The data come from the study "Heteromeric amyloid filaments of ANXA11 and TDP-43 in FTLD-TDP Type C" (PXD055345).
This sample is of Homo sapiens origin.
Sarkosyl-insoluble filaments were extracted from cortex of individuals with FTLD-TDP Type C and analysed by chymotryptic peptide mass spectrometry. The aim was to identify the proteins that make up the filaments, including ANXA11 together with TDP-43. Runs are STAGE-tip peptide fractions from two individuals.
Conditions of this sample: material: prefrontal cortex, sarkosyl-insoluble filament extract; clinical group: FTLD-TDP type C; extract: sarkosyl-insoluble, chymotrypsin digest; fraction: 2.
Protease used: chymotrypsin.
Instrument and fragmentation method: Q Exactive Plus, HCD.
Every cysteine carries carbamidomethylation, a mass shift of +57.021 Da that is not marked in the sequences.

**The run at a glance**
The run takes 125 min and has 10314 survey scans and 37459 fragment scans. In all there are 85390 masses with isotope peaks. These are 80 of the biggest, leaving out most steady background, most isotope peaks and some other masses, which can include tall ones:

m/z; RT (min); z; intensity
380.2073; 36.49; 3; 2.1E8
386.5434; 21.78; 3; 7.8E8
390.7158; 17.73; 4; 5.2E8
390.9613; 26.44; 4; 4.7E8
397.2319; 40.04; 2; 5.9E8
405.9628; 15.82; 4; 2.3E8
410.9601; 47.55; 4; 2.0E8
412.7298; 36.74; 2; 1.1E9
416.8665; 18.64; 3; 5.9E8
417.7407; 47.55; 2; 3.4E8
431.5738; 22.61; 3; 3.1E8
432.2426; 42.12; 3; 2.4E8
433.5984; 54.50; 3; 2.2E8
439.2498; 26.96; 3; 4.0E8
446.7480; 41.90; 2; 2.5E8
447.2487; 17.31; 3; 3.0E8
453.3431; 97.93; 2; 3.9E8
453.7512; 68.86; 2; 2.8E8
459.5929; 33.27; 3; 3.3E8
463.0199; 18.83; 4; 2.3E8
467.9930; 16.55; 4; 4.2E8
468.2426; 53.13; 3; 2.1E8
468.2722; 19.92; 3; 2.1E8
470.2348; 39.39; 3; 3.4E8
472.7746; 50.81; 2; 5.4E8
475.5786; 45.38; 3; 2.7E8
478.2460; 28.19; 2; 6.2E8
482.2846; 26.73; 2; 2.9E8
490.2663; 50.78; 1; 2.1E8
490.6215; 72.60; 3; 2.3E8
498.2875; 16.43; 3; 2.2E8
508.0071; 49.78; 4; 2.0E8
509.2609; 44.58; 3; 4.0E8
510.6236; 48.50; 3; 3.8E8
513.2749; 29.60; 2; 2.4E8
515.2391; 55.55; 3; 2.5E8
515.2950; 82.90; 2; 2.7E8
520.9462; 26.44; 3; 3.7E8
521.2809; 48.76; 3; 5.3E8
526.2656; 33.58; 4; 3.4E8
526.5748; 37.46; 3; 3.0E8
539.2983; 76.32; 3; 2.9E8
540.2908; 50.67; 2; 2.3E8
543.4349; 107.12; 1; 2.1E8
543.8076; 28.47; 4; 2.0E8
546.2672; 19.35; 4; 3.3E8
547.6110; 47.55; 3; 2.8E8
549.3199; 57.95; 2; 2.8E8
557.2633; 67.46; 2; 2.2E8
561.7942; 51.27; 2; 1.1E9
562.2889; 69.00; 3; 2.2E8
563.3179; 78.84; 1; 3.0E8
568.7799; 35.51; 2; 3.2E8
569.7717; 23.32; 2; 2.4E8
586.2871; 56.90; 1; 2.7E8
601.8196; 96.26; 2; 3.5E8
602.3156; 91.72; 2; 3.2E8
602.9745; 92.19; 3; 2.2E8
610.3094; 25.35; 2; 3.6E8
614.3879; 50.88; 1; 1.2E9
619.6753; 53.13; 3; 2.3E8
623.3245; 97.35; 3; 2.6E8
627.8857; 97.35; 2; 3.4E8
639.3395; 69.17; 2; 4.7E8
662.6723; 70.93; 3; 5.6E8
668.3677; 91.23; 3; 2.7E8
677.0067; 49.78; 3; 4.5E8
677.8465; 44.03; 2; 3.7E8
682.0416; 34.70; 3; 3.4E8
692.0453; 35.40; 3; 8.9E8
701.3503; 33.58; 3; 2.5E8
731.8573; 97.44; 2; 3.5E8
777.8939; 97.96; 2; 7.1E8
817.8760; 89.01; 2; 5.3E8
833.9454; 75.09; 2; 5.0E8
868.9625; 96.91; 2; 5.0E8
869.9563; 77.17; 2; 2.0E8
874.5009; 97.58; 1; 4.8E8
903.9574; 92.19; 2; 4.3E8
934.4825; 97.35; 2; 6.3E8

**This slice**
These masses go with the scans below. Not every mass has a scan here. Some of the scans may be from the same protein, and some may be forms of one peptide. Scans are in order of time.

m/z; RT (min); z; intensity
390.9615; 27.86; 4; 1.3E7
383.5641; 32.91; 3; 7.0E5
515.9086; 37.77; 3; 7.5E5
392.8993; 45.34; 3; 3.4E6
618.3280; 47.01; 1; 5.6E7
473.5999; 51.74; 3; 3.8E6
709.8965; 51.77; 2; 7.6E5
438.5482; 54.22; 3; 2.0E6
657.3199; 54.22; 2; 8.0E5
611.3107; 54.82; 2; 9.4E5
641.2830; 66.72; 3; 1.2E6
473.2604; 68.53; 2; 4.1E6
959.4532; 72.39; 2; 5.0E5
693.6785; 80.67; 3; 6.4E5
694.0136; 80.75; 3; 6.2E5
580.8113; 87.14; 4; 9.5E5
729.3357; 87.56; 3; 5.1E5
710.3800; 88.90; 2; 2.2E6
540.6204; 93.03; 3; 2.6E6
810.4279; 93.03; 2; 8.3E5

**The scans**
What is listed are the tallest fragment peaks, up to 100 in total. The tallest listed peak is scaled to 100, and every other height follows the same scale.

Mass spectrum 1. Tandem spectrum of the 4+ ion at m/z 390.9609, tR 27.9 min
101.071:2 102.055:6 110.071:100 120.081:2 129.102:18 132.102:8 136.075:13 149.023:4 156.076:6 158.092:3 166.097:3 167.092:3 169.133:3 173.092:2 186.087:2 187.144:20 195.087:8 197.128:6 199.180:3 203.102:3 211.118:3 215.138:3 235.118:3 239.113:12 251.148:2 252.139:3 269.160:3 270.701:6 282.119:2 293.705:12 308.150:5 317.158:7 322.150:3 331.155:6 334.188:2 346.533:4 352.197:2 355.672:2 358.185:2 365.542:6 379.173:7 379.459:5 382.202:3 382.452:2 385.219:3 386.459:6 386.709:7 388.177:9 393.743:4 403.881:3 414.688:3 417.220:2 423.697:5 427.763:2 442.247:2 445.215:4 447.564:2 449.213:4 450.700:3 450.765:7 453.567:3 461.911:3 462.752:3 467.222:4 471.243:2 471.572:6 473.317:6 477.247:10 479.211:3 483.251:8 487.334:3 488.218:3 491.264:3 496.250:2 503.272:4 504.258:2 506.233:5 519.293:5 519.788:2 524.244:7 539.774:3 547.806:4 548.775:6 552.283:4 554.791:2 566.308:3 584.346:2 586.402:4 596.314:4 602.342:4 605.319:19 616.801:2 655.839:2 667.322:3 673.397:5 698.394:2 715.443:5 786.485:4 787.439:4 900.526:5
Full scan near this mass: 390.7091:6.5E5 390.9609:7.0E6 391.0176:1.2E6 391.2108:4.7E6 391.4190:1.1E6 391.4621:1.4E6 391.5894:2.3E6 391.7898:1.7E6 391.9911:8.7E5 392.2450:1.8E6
Fragment annotation: 132.102: y1 +L, 787.439: y8, 462.752: y9²⁺ +H, 519.293: y10²⁺ +I, 605.319: y12²⁺ +GD, 655.839: y13²⁺ +T, 251.148: b2 +HL, 352.197: b3 +T, 524.244: b5 +GD, 477.247: b14³⁺, 698.394: y7-H2O, 596.314: y12-H2O²⁺, 334.188: b3-H2O, 506.233: b5-H2O, 496.250: a5, 386.459: precursor-H2O⁴⁺, 386.709: precursor-NH3⁴⁺, 110.071: imm. H
Candidate: HLTGDIHAITAANNL
Confidence: 40%
Lower-ranked matches: none found

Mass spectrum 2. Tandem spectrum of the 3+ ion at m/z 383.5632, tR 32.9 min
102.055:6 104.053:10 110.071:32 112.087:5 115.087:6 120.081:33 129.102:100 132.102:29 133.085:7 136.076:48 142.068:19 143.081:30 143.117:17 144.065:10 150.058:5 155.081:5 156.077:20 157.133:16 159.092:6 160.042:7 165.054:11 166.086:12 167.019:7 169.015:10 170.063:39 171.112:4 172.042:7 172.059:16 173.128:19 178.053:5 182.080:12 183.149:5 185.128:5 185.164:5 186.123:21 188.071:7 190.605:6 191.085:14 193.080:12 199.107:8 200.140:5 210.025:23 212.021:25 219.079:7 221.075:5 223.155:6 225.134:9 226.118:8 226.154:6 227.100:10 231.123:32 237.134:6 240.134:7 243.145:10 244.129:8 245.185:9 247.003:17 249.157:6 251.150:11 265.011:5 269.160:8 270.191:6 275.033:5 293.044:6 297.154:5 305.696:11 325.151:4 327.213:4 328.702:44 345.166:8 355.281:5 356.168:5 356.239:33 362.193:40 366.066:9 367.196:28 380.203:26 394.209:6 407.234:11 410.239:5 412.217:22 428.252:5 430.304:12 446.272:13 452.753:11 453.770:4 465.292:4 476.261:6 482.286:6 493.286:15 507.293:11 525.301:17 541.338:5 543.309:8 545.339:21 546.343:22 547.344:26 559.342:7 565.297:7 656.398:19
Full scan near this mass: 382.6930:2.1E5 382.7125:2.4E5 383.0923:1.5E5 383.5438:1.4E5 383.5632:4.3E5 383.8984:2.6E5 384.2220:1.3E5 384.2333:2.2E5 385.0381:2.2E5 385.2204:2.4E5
Fragment annotation: 132.102: y1 +L, 245.185: y2 +L, 430.304: y4 +GK, 559.342: y5 +E, 656.398: y6 +P, 328.702: y6²⁺, 453.770: y8²⁺ +HL, 243.145: b2 +NK, 380.203: b3 +H, 190.605: b3²⁺, 493.286: b4 +L, 452.753: b8²⁺, 541.338: y5-H2O, 225.134: b2-H2O, 226.118: b2-NH3, 362.193: b3-H2O, 476.261: b4-NH3, 465.292: a4, 412.217: int(PEGK), 428.252: int(EGKL), 525.301: int(PEGKL), 102.055: imm. E, 110.071: imm. H
Candidate: NKHLPEGKLL
Confidence: 98%
Lower-ranked matches: none found

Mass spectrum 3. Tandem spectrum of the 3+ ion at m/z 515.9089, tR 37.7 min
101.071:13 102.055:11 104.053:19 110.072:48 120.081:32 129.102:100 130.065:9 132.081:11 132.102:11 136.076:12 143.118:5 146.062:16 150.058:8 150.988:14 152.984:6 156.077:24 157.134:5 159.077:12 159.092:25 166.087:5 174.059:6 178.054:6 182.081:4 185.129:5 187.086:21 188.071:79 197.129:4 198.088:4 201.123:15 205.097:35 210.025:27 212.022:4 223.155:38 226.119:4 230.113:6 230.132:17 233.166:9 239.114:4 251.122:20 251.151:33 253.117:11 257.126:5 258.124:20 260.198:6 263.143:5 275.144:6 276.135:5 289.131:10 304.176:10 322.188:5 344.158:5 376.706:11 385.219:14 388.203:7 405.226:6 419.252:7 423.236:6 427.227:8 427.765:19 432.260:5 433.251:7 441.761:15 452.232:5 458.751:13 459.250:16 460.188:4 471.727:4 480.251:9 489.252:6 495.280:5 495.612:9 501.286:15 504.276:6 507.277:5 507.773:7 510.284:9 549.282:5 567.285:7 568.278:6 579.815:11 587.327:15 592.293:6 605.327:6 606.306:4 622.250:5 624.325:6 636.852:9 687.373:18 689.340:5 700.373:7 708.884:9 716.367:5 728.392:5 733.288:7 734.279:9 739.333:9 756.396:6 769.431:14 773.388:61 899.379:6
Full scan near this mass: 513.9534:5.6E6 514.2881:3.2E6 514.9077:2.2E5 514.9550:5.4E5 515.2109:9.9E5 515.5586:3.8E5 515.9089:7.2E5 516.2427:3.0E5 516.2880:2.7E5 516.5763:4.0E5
Fragment annotation: 205.097: y1 +W, 432.260: y3 +KV, 592.293: y4 +C, 251.151: b2 +HI, 322.188: b3 +A, 423.236: b4 +T, 480.251: b5 +G, 567.285: b6 +S, 739.333: b8 +GD, 187.086: y1-H2O, 304.176: b3-H2O, 405.226: b4-H2O, 549.282: b6-H2O, 275.144: b6-H2O²⁺, 606.306: b7-H2O, 223.155: a2, 230.113: int(ATG), 388.203: int(CKV), 489.252: int(TCKV), 110.072: imm. H, 159.092: imm. W
Candidate: HIATGSGDNTCKVW
Confidence: 99%
Lower-ranked matches: none found

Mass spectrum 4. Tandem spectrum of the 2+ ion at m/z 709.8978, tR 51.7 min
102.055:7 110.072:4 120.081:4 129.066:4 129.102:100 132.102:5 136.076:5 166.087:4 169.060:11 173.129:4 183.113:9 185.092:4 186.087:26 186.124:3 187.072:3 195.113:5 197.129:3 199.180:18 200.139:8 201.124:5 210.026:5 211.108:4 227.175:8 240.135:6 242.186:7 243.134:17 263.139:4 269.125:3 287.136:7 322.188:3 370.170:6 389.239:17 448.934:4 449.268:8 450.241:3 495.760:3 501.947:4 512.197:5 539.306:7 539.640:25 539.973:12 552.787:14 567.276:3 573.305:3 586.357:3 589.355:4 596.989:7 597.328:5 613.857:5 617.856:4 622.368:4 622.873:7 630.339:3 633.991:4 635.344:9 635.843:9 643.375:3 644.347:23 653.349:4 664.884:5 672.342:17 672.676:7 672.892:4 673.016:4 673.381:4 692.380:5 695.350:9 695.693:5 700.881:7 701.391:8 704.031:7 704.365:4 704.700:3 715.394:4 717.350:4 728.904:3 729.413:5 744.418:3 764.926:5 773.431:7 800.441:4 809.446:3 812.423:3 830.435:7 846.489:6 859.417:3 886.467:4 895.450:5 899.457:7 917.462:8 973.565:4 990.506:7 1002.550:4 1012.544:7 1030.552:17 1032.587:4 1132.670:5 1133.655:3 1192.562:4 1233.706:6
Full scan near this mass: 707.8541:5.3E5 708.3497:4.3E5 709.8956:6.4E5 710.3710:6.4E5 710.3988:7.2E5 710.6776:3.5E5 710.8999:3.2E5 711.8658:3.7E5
Fragment annotation: 132.102: y1 +L, 389.239: y3 +KE, 589.355: y5 +SL, 846.489: y8 +GSI, 1132.670: y11 +TGK, 1233.706: y12 +T, 186.087: b2 +GQ, 287.136: b3 +T, 573.305: b6 +TGK, 717.350: b8 +GS, 830.435: b9 +I, 917.462: b10 +S, 1030.552: b11 +L, 644.347: b13²⁺ +KE, 243.134: y2-H2O, 169.060: b2-NH3, 269.125: b3-H2O, 370.170: b4-H2O, 812.423: b9-H2O, 899.457: b10-H2O, 1012.544: b11-H2O, 635.344: b13-H2O²⁺, 635.843: b13-NH3²⁺, 700.881: precursor-H2O²⁺, 701.391: precursor-NH3²⁺, 102.055: imm. E
Candidate: GQTTGKGSISLKEL
Confidence: 99%
Lower-ranked matches: none found

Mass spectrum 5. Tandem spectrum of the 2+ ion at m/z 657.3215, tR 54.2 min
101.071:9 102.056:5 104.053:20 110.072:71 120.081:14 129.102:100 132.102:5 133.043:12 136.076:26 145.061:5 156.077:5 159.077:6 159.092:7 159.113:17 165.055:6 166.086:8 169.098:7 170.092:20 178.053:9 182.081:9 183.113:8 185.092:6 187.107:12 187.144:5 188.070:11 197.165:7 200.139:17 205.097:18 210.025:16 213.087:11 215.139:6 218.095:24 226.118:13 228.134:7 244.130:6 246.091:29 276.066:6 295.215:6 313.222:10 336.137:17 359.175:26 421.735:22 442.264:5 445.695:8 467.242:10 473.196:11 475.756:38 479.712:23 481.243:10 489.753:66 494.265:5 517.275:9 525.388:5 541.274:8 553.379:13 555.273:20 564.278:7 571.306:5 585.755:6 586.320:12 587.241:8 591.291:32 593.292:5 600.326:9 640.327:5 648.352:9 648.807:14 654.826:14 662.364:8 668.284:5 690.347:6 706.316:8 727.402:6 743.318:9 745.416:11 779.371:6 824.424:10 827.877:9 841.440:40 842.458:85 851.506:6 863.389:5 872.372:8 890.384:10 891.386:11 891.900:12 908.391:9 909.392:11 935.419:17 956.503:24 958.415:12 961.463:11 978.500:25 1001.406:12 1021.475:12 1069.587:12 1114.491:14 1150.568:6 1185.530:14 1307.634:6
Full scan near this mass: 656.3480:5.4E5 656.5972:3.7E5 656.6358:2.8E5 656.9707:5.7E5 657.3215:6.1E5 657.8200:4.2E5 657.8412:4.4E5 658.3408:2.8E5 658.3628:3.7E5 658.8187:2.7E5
Fragment annotation: 205.097: y1 +W, 336.137: y2 +M, 473.196: y3 +H, 587.241: y4 +N, 872.372: y7 +EGV, 1001.406: y8 +E, 1114.491: y9 +I, 1185.530: y10 +A, 200.139: b2 +KA, 313.222: b3 +I, 442.264: b4 +E, 571.306: b5 +E, 727.402: b7 +GV, 841.440: b8 +N, 978.500: b9 +H, 489.753: b9²⁺, 555.273: b10²⁺ +M, 183.113: b2-NH3, 295.215: b3-H2O, 961.463: b9-NH3, 481.243: b9-NH3²⁺, 648.807: precursor-NH3²⁺, 102.056: imm. E, 104.053: imm. M, 110.072: imm. H, 159.092: imm. W
Candidate: KAIEEGVNHMW
Confidence: 99%
Lower-ranked matches: none found

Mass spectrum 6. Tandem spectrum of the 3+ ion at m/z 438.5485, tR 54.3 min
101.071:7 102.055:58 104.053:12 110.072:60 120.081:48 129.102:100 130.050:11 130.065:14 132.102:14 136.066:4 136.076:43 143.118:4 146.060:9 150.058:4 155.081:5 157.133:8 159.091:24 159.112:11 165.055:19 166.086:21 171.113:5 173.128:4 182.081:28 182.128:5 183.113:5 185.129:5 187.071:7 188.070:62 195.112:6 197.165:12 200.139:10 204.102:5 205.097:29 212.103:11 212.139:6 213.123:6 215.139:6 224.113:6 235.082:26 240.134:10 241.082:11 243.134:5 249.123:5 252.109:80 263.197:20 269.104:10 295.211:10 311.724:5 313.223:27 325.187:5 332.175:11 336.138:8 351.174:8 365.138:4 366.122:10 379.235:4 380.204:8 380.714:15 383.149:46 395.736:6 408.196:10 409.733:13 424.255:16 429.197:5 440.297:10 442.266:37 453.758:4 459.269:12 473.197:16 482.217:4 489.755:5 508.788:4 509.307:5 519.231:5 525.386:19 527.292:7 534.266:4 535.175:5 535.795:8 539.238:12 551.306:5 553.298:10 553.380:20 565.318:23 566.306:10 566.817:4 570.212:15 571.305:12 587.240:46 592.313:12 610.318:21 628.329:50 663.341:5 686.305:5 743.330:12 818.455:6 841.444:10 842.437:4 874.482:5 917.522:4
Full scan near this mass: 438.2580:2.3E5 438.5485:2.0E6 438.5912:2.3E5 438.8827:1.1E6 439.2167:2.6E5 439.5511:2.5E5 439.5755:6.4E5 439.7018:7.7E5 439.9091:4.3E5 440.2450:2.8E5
The same neutral mass as scan 5, at another charge and at about the same time. Recurring here: scan 5's b4, b5, b8, b9²⁺, y1, y2, y3 and y4.
Fragment annotation: 205.097: y1 +W, 336.138: y2 +M, 473.197: y3 +H, 587.240: y4 +N, 686.305: y5 +V, 743.330: y6 +G, 200.139: b2 +KA, 313.223: b3 +I, 442.266: b4 +E, 571.305: b5 +E, 628.329: b6 +G, 841.444: b8 +VN, 489.755: b9²⁺ +H, 570.212: y4-NH3, 182.128: b2-H2O, 183.113: b2-NH3, 295.211: b3-H2O, 424.255: b4-H2O, 213.123: b4-NH3²⁺, 553.298: b5-H2O, 610.318: b6-H2O, 351.174: int(VNH), 383.149: int(NHM), 408.196: int(GVNH), 429.197: int(IEEG), 482.217: int(VNHM), 102.055: imm. E, 104.053: imm. M, 110.072: imm. H, 159.091: imm. W
Candidate: KAIEEGVNHMW
Confidence: 99%
Lower-ranked matches: none found

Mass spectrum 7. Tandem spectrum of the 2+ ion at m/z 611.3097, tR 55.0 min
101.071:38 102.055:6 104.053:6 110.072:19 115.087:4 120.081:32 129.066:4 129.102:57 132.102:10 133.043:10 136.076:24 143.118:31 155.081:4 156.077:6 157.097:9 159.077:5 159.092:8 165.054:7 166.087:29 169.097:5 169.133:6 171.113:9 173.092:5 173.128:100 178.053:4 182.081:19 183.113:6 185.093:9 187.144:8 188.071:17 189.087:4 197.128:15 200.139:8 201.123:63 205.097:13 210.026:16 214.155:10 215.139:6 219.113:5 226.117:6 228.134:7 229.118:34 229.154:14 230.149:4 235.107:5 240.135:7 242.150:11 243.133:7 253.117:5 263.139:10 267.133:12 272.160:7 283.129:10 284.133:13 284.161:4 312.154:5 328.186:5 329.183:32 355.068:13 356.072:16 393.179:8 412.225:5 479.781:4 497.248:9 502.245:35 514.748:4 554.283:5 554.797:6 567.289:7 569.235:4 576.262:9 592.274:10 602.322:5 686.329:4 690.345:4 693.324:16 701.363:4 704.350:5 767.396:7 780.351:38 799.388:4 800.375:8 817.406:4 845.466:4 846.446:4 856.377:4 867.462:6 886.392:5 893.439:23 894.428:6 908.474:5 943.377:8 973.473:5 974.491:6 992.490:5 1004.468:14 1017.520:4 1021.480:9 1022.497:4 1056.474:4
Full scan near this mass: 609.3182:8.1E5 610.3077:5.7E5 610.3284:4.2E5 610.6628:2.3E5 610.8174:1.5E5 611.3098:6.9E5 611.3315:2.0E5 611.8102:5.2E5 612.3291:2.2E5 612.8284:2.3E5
Fragment annotation: 205.097: y1 +W, 592.274: y5, 693.324: y6 +T, 780.351: y7 +S, 893.439: y8 +I, 201.123: b2 +TV, 329.183: b3 +Q, 845.466: b8, 1017.520: b10 +GD, 1004.468: y9-NH3, 502.245: y9-H2O²⁺, 183.113: b2-H2O, 312.154: b3-NH3, 173.128: a2, 101.071: imm. Q, 159.092: imm. W
Candidate: TVQISTKSGDW
Confidence: 99%
Lower-ranked matches: none found

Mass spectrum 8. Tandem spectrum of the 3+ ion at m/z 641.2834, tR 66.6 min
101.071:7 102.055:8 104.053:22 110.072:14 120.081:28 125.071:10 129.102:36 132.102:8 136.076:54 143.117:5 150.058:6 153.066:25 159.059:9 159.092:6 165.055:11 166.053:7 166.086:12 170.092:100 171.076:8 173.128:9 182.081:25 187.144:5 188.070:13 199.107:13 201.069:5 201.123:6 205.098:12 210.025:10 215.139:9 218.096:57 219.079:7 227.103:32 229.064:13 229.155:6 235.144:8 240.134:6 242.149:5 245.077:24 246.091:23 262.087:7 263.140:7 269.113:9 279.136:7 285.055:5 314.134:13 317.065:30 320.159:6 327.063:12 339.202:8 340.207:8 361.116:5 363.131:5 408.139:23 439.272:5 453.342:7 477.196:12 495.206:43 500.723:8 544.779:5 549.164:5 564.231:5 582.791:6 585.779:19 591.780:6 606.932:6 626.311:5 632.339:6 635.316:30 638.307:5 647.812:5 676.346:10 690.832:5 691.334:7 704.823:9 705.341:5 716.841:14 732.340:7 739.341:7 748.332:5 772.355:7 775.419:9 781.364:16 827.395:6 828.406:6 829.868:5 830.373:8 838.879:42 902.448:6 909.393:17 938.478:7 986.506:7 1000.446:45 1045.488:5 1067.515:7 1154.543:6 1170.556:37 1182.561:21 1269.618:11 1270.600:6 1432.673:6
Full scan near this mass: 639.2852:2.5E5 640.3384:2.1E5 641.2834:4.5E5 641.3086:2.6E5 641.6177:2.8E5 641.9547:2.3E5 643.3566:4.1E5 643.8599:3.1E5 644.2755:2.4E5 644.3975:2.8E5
Fragment annotation: 182.081: y1 +Y, 269.113: y2 +S, 495.206: y4 +PE, 1000.446: y8, 500.723: y8²⁺, 1170.556: y10 +GL, 585.779: y10²⁺, 1269.618: y11 +V, 635.316: y11²⁺, 1432.673: y12 +Y, 716.841: y12²⁺, 781.364: y13²⁺ +E, 838.879: y14²⁺ +D, 246.091: b2 +NM, 361.116: b3 +D, 477.196: y4-H2O, 626.311: y11-H2O²⁺, 772.355: y13-H2O²⁺, 829.868: y14-H2O²⁺, 830.373: y14-NH3²⁺, 229.064: b2-NH3, 218.096: a2, 314.134: int(PES), 320.159: int(YVG), 408.139: int(DEY), 732.340: int(PRDHPE), 102.055: imm. E, 104.053: imm. M, 110.072: imm. H, 136.076: imm. Y
Candidate: NMDEYVGLPRDHPESY
Confidence: 99%
Lower-ranked matches: none found

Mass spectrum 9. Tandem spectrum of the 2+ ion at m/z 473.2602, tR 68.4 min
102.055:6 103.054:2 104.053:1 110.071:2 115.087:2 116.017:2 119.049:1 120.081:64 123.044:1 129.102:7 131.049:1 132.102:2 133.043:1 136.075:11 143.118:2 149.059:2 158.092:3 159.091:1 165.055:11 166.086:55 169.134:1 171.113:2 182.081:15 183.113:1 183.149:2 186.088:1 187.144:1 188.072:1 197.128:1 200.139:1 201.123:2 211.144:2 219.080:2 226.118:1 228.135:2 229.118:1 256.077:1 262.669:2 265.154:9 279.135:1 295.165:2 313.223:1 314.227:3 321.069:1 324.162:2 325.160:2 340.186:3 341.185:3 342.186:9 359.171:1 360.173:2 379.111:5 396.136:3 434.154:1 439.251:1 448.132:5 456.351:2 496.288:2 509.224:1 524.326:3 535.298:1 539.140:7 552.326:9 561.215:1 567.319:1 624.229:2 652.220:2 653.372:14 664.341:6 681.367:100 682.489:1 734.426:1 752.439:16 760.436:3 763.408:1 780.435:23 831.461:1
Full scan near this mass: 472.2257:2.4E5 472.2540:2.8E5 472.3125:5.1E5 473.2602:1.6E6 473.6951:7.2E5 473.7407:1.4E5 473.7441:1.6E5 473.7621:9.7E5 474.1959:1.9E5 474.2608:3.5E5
Fragment annotation: 166.086: y1 +F, 265.154: y2 +V, 760.436: y6, 831.461: y7 +A, 186.088: b2 +NA, 342.186: b3 +R, 552.326: b5 +PL, 681.367: b6 +E, 341.185: b6²⁺, 780.435: b7 +V, 325.160: b3-NH3, 535.298: b5-NH3, 664.341: b6-NH3, 763.408: b7-NH3, 158.092: a2, 524.326: a5, 653.372: a6, 752.439: a7, 183.149: int(PL-CO), 201.123: int(EV-CO), 211.144: int(PL), 229.118: int(EV), 340.186: int(PLE), 439.251: int(PLEV), 496.288: int(RPLE), 102.055: imm. E, 120.081: imm. F
Candidate: NARPLEVF
Confidence: 99%
Lower-ranked matches: none found

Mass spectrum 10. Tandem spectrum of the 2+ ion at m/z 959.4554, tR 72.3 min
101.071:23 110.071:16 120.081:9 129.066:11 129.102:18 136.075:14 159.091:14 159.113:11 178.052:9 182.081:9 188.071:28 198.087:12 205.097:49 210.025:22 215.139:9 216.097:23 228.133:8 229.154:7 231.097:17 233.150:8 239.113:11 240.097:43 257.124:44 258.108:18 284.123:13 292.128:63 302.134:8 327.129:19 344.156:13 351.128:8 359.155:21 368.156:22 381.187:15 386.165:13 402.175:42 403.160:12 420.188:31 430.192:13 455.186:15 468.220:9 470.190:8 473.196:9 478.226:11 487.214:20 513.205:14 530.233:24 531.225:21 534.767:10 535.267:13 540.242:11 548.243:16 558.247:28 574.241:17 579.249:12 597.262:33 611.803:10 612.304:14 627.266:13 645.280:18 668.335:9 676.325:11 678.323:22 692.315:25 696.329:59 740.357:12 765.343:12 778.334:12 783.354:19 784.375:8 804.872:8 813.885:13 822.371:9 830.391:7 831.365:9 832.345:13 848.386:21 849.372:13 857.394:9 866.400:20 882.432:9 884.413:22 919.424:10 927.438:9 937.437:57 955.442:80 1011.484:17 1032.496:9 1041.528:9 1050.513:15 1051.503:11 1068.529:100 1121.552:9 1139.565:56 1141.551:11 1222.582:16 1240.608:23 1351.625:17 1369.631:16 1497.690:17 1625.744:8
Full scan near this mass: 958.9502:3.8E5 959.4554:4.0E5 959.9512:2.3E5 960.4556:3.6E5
Fragment annotation: 205.097: y1 +W, 292.128: y2 +S, 420.188: y3 +Q, 548.243: y4 +Q, 778.334: y6 +TE, 849.372: y7 +A, 381.187: b4, 468.220: b5 +S, 597.262: b6 +E, 696.329: b7 +V, 783.354: b8 +S, 884.413: b9 +T, 955.442: b10 +A, 478.226: b10²⁺, 1068.529: b11 +I, 534.767: b11²⁺, 1139.565: b12 +A, 1240.608: b13 +T, 402.175: y3-H2O, 403.160: y3-NH3, 530.233: y4-H2O, 831.365: y7-H2O, 832.345: y7-NH3, 857.394: y16-NH3²⁺, 579.249: b6-H2O, 678.323: b7-H2O, 765.343: b8-H2O, 866.400: b9-H2O, 937.437: b10-H2O, 1050.513: b11-H2O, 1121.552: b12-H2O, 611.803: b13-H2O²⁺, 676.325: b14-H2O²⁺, 740.357: b15-H2O²⁺, 804.872: b16-NH3²⁺, 848.386: b17-NH3²⁺, 159.113: a2, 668.335: a7, 198.087: int(QS-H2O), 216.097: int(QS), 231.097: int(TE), 240.097: int(EQ-H2O), 257.124: int(QQ), 258.108: int(EQ), 284.123: int(ATE-H2O), 302.134: int(ATE), 344.156: int(QQS), 359.155: int(TEQ), 368.156: int(EQQ-H2O), 386.165: int(EQQ), 430.192: int(ATEQ), 473.196: int(EQQS), 487.214: int(TEQQ), 101.071: imm. Q, 110.071: imm. H, 159.091: imm. W, 535.267: b11²⁺ M+1, 612.304: b13-H2O²⁺ M+1
Candidate: SVGHSEVSTAIATEQQSW selected as M+1
Confidence: 99%
Lower-ranked matches: none found

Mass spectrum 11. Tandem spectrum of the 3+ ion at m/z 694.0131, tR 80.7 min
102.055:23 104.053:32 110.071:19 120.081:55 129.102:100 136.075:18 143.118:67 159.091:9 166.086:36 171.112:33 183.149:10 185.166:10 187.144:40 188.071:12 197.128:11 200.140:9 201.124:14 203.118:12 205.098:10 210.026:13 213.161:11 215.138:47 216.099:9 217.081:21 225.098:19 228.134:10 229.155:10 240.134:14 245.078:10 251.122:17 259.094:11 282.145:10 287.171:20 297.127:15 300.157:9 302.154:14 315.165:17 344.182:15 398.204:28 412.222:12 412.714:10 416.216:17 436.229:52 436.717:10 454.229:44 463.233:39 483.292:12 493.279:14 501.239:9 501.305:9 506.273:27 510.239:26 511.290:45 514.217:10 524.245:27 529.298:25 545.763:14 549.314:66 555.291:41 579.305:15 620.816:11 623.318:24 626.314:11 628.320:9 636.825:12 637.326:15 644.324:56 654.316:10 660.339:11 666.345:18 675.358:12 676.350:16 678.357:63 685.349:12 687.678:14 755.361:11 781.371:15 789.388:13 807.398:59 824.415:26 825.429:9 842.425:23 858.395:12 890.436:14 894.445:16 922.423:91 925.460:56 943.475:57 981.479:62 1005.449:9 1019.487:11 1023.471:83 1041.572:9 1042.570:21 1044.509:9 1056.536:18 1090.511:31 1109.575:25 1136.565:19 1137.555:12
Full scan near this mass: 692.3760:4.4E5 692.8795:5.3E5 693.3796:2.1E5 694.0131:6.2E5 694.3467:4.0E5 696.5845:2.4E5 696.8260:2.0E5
Fragment annotation: 166.086: y1 +F, 436.229: y3 +NR, 549.314: y4 +I, 678.357: y5 +E, 807.398: y6 +E, 922.423: y7 +D, 1023.471: y8 +T, 1136.565: y9 +L, 890.436: y15²⁺, 171.112: b2 +GI, 300.157: b3 +E, 529.298: b5 +KT, 644.324: b6 +D, 842.425: b8 +PT, 943.475: b9 +T, 579.305: b11²⁺ +LT, 660.339: y5-H2O, 789.388: y6-H2O, 282.145: b3-H2O, 511.290: b5-H2O, 626.314: b6-H2O, 824.415: b8-H2O, 412.714: b8-H2O²⁺, 925.460: b9-H2O, 463.233: b9-H2O²⁺, 143.118: a2, 501.305: a5, 687.678: precursor-H2O³⁺, 187.144: int(TL-CO), 197.128: int(TL-H2O), 200.140: int(IN-CO), 215.138: int(TL), 217.081: int(TD), 228.134: int(IN), 245.078: int(DE), 259.094: int(EE), 102.055: imm. E, 120.081: imm. F
Candidate: GIEKTDPTTLTDEEINRF selected as M+1
Confidence: 99%
Lower-ranked matches: none found

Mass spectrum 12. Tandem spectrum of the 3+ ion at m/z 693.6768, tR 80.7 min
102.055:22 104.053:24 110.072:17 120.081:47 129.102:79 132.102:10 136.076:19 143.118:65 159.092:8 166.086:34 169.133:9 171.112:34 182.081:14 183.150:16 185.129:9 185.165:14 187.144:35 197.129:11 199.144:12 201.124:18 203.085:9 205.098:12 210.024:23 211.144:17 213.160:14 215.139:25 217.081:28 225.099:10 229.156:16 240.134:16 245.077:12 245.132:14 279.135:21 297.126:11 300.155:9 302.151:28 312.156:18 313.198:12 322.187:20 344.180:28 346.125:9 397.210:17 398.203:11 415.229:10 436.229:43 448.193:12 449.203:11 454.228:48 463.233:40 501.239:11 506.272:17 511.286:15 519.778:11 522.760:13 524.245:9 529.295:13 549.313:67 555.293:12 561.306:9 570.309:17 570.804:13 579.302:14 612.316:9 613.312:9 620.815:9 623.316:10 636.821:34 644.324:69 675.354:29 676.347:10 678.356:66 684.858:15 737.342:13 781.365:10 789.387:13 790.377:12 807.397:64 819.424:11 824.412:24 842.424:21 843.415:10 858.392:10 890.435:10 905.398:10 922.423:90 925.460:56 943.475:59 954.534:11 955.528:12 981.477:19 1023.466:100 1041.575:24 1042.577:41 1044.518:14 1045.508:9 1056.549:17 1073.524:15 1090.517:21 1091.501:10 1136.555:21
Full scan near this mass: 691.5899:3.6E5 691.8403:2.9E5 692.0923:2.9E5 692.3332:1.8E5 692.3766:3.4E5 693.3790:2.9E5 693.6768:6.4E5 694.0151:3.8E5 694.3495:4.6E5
Fragment annotation: 166.086: y1 +F, 322.187: y2 +R, 436.229: y3 +N, 549.313: y4 +I, 678.356: y5 +E, 807.397: y6 +E, 922.423: y7 +D, 1023.466: y8 +T, 1136.555: y9 +L, 890.435: y15²⁺, 171.112: b2 +GI, 300.155: b3 +E, 529.295: b5 +KT, 644.324: b6 +D, 842.424: b8 +PT, 943.475: b9 +T, 1056.549: b10 +L, 579.302: b11²⁺ +T, 636.821: b12²⁺ +D, 789.387: y6-H2O, 790.377: y6-NH3, 905.398: y7-NH3, 511.286: b5-H2O, 824.412: b8-H2O, 925.460: b9-H2O, 463.233: b9-H2O²⁺, 519.778: b10-H2O²⁺, 143.118: a2, 187.144: int(TL-CO), 197.129: int(TL-H2O), 215.139: int(TL), 217.081: int(TD), 245.077: int(DE), 346.125: int(TDE), 102.055: imm. E, 120.081: imm. F
Candidate: GIEKTDPTTLTDEEINRF
Confidence: 99%
Lower-ranked matches: none found

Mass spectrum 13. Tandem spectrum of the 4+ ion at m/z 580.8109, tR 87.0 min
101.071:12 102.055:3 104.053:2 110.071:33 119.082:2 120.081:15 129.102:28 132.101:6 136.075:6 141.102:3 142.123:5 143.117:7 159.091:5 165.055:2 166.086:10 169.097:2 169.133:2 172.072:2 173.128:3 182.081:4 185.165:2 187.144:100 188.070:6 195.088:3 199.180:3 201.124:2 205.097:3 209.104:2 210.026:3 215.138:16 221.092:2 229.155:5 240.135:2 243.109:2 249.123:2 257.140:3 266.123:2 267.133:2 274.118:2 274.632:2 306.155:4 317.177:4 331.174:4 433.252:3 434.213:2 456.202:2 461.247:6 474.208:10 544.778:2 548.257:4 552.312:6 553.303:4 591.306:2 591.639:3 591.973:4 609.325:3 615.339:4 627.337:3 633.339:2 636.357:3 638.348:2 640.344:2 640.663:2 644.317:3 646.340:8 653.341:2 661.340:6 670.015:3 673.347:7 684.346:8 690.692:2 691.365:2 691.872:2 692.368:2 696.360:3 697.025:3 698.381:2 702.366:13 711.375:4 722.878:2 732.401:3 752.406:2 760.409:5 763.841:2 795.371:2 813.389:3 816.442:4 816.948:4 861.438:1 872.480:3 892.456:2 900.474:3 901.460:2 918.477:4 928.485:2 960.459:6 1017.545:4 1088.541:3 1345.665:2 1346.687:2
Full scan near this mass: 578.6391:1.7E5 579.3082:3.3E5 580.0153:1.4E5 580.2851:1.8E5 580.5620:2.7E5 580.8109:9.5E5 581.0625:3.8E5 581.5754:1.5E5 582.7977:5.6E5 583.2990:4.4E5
Fragment annotation: 166.086: y1 +F, 474.208: y4 +HGN, 684.346: y6 +PI, 813.389: y7 +E, 960.459: y8 +F, 1088.541: y9 +K, 544.778: y9²⁺, 673.347: y12²⁺ +TGV, 722.878: y13²⁺ +V, 900.474: y16²⁺ +QNL, 646.340: y17³⁺ +H, 670.015: y18³⁺ +A, 702.366: y19³⁺ +P, 215.138: b2 +TI, 795.371: y7-H2O, 187.144: a2, 141.102: int(PA-CO), 169.097: int(PA), 172.072: int(GN), 173.128: int(VT-CO), 195.088: int(HG), 201.124: int(VT), 209.104: int(AH), 243.109: int(QN), 266.123: int(HQ), 306.155: int(PAH), 434.213: int(PAHQ), 548.257: int(PAHQN), 661.340: int(PAHQNL), 101.071: imm. Q, 102.055: imm. E, 110.071: imm. H, 120.081: imm. F
Candidate: TIPAHQNLVTGVKFEPIHGNF selected as M+1
Confidence: 98%
Lower-ranked matches: none found

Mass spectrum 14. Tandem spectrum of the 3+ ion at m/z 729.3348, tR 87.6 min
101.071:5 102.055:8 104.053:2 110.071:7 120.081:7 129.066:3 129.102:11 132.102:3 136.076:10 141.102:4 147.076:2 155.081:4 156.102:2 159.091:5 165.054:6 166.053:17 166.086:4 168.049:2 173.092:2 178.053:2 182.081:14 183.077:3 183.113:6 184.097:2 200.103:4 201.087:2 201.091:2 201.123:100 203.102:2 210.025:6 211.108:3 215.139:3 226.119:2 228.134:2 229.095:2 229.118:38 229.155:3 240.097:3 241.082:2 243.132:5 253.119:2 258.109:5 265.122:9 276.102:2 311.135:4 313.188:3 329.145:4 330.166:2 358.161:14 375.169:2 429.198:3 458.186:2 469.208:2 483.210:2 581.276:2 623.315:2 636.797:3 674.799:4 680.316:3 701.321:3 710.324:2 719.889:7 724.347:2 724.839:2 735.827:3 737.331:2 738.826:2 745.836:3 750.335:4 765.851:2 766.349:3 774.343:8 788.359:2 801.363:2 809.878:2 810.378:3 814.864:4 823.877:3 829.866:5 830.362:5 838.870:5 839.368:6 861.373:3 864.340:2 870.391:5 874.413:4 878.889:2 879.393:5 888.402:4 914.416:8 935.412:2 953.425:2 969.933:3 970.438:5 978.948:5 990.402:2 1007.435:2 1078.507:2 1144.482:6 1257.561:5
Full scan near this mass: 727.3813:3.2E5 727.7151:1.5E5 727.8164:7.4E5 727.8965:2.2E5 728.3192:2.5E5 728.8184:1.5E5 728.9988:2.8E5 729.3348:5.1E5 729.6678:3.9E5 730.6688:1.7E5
Fragment annotation: 182.081: y1 +Y, 469.208: y4 +MGV, 750.335: y7 +GHS, 1007.435: y9 +QE, 1144.482: y10 +H, 1257.561: y11 +L, 814.864: y14²⁺ +EEI, 878.889: y15²⁺ +Q, 914.416: y16²⁺ +A, 978.948: y17²⁺ +E, 229.118: b2 +DL, 358.161: b3 +E, 429.198: b4 +A, 990.402: y9-NH3, 870.391: y15-NH3²⁺, 969.933: y17-H2O²⁺, 970.438: y17-NH3²⁺, 211.108: b2-H2O, 581.276: b10-NH3²⁺, 201.123: a2, 330.166: a3, 173.092: int(EA-CO), 183.077: int(EA-H2O), 200.103: int(AQ), 201.087: int(EA), 215.139: int(LE-CO), 240.097: int(QE-H2O), 243.132: int(LE), 258.109: int(QE), 276.102: int(SMG), 311.135: int(EAQ-H2O), 329.145: int(EAQ), 375.169: int(SMGV), 458.186: int(EAQE), 101.071: imm. Q, 102.055: imm. E, 104.053: imm. M, 110.071: imm. H, 136.076: imm. Y, 879.393: y15²⁺ M+1
Candidate: DLEAQEEILHQEGHSMGVY selected as M+1
Confidence: 99%
Lower-ranked matches: none found

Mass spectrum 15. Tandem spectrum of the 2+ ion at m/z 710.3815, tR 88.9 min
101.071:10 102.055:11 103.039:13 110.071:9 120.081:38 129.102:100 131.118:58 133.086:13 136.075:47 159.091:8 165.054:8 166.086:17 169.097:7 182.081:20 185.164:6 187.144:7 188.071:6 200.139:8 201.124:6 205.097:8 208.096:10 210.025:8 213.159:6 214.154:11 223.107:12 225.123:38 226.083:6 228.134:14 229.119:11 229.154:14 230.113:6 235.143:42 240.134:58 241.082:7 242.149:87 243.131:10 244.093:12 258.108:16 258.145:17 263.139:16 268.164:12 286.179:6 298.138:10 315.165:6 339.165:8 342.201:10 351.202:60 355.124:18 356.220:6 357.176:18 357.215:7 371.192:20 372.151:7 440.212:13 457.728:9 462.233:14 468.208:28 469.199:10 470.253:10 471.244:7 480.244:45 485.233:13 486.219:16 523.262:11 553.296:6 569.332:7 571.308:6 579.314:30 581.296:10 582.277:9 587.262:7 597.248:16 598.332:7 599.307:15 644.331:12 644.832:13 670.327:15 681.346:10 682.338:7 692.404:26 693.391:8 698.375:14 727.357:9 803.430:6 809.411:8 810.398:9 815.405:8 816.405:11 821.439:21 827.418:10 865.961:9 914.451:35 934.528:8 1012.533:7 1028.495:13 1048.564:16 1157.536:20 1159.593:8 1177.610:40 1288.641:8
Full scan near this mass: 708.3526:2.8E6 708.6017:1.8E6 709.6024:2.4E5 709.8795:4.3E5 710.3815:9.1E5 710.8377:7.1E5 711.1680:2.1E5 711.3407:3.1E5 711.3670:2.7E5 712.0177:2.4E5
Fragment annotation: 166.086: y1 +F, 223.107: y2 +G, 351.202: y3 +K, 480.244: y4 +E, 579.314: y5 +V, 692.404: y6 +L, 821.439: y7 +E, 934.528: y8 +L, 1048.564: y9 +N, 1177.610: y10 +E, 242.149: b2 +IQ, 371.192: b3 +E, 485.233: b4 +N, 727.357: b6 +LE, 205.097: y2-H2O, 462.233: y4-H2O, 803.430: y7-H2O, 1159.593: y10-H2O, 1288.641: y11-NH3, 644.331: y11-H2O²⁺, 225.123: b2-NH3, 468.208: b4-NH3, 581.296: b5-NH3, 214.154: a2, 315.165: int(EKG), 339.165: int(ENL-H2O), 342.201: int(ELV), 356.220: int(LEL), 357.176: int(ENL), 357.215: int(VEK), 372.151: int(QEN), 471.244: int(ELVE), 486.219: int(ENLE), 101.071: imm. Q, 102.055: imm. E, 120.081: imm. F, 644.832: y11-H2O²⁺ M+1
Candidate: IQENLELVEKGF selected as M+1
Confidence: 99%
Lower-ranked matches: none found

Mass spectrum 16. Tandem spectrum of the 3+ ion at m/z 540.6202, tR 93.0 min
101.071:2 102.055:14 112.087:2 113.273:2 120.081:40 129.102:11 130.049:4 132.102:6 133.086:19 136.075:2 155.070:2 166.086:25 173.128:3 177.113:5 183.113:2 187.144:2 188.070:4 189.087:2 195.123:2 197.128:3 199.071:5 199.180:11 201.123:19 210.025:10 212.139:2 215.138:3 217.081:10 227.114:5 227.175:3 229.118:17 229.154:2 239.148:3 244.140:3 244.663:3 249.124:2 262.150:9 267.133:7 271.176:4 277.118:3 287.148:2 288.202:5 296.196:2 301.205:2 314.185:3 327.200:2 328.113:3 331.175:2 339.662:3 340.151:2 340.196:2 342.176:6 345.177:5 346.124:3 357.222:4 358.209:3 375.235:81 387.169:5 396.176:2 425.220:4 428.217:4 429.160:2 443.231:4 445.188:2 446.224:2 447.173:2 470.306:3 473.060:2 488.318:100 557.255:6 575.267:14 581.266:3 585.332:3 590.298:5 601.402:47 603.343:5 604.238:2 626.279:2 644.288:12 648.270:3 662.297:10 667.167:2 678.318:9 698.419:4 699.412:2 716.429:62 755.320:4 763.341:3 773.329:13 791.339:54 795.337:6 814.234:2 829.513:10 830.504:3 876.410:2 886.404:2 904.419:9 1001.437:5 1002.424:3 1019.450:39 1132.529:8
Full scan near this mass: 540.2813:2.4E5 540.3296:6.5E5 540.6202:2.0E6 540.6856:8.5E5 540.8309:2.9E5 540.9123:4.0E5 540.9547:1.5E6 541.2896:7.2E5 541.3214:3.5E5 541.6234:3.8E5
Fragment annotation: 132.102: y1 +L, 288.202: y2 +R, 375.235: y3 +S, 488.318: y4 +I, 244.663: y4²⁺, 601.402: y5 +L, 301.205: y5²⁺, 716.429: y6 +D, 829.513: y7 +L, 345.177: b3 +KTD, 446.224: b4 +T, 575.267: b5 +E, 662.297: b6 +S, 791.339: b7 +E, 396.176: b7²⁺, 904.419: b8 +L, 1019.450: b9 +D, 1132.529: b10 +L, 271.176: y2-NH3, 357.222: y3-H2O, 358.209: y3-NH3, 470.306: y4-H2O, 698.419: y6-H2O, 212.139: b2-H2O, 428.217: b4-H2O, 557.255: b5-H2O, 644.288: b6-H2O, 773.329: b7-H2O, 387.169: b7-H2O²⁺, 1001.437: b9-H2O, 1002.424: b9-NH3, 763.341: a7, 173.128: int(IS-CO), 183.113: int(IS-H2O), 189.087: int(TD-CO), 199.071: int(TD-H2O), 199.180: int(LI-CO), 201.123: int(IS), 217.081: int(TD), 227.175: int(LI), 229.118: int(LD), 244.140: int(SR), 328.113: int(DTE-H2O), 346.124: int(DTE), 447.173: int(TDTE), 102.055: imm. E, 112.087: imm. R-NH3
Candidate: KTDTESELDLISRL
Confidence: 99%
Lower-ranked matches: none found

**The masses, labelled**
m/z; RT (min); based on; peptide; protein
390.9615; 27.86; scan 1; HLTGDIHAITAANNL (only a guess); MTHFD1 (or a close relative), if the peptide is right
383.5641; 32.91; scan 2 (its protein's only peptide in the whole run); NKHLPEGKLL; PDCD11 (rests on one peptide)
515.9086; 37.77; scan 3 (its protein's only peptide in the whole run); HIATGSGDNTCKVW; PRPF4 (rests on one peptide)
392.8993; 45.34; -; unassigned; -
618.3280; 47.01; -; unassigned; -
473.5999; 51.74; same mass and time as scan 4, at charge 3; GQTTGKGSISLKEL; SAR1B
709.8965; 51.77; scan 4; GQTTGKGSISLKEL; SAR1B
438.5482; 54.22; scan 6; KAIEEGVNHMW; GNPDA1 (or a close relative)
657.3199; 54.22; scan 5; KAIEEGVNHMW; GNPDA1 (or a close relative)
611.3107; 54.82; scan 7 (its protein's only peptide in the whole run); TVQISTKSGDW; F3 (rests on one peptide)
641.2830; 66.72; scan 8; NMDEYVGLPRDHPESY; GNPDA1
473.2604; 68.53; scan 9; NARPLEVF; SAR1B
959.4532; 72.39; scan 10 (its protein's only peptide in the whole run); SVGHSEVSTAIATEQQSW selected as M+1; PDCD11 (rests on one peptide)
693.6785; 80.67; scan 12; GIEKTDPTTLTDEEINRF; MTHFD1
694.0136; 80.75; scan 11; GIEKTDPTTLTDEEINRF selected as M+1; MTHFD1
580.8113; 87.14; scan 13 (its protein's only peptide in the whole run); TIPAHQNLVTGVKFEPIHGNF selected as M+1; PRPF4 (rests on one peptide)
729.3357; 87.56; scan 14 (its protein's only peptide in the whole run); DLEAQEEILHQEGHSMGVY selected as M+1; PRPF4 (rests on one peptide)
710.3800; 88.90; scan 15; IQENLELVEKGF selected as M+1; MTHFD1
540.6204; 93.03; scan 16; KTDTESELDLISRL; MTHFD1
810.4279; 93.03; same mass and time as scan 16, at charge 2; KTDTESELDLISRL; MTHFD1

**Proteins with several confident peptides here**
- Scans 2 and 10: 2 peptides of Protein RRP5 homolog (PDCD11, Q14690). These scans cover residues 256-273 and 1368-1377 of its 1871 residues.
- Scans 3, 13 and 14: 3 peptides of U4/U6 small nuclear ribonucleoprotein Prp4 (PRPF4, O43172). These scans cover residues 351-369, 421-434 and 444-464 of its 522 residues.
- Scans 4 and 9: 2 peptides of Small COPII coat GTPase SAR1B (SAR1B, Q9Y6B6). These scans cover residues 155-176 of its 198 residues.
- Scans 5, 6 and 8: 2 peptides of Glucosamine-6-phosphate deaminase 1 (GNPDA1, P46926). These scans cover residues 70-85 and 214-224 of its 289 residues. 1 of the peptides could also come from a close relative.
- Scans 11, 12, 15 and 16: 3 peptides of C-1-tetrahydrofolate synthase, cytoplasmic (MTHFD1, P11586). These scans cover residues 501-518, 724-735 and 760-773 of its 935 residues. Scan 1 may belong here too.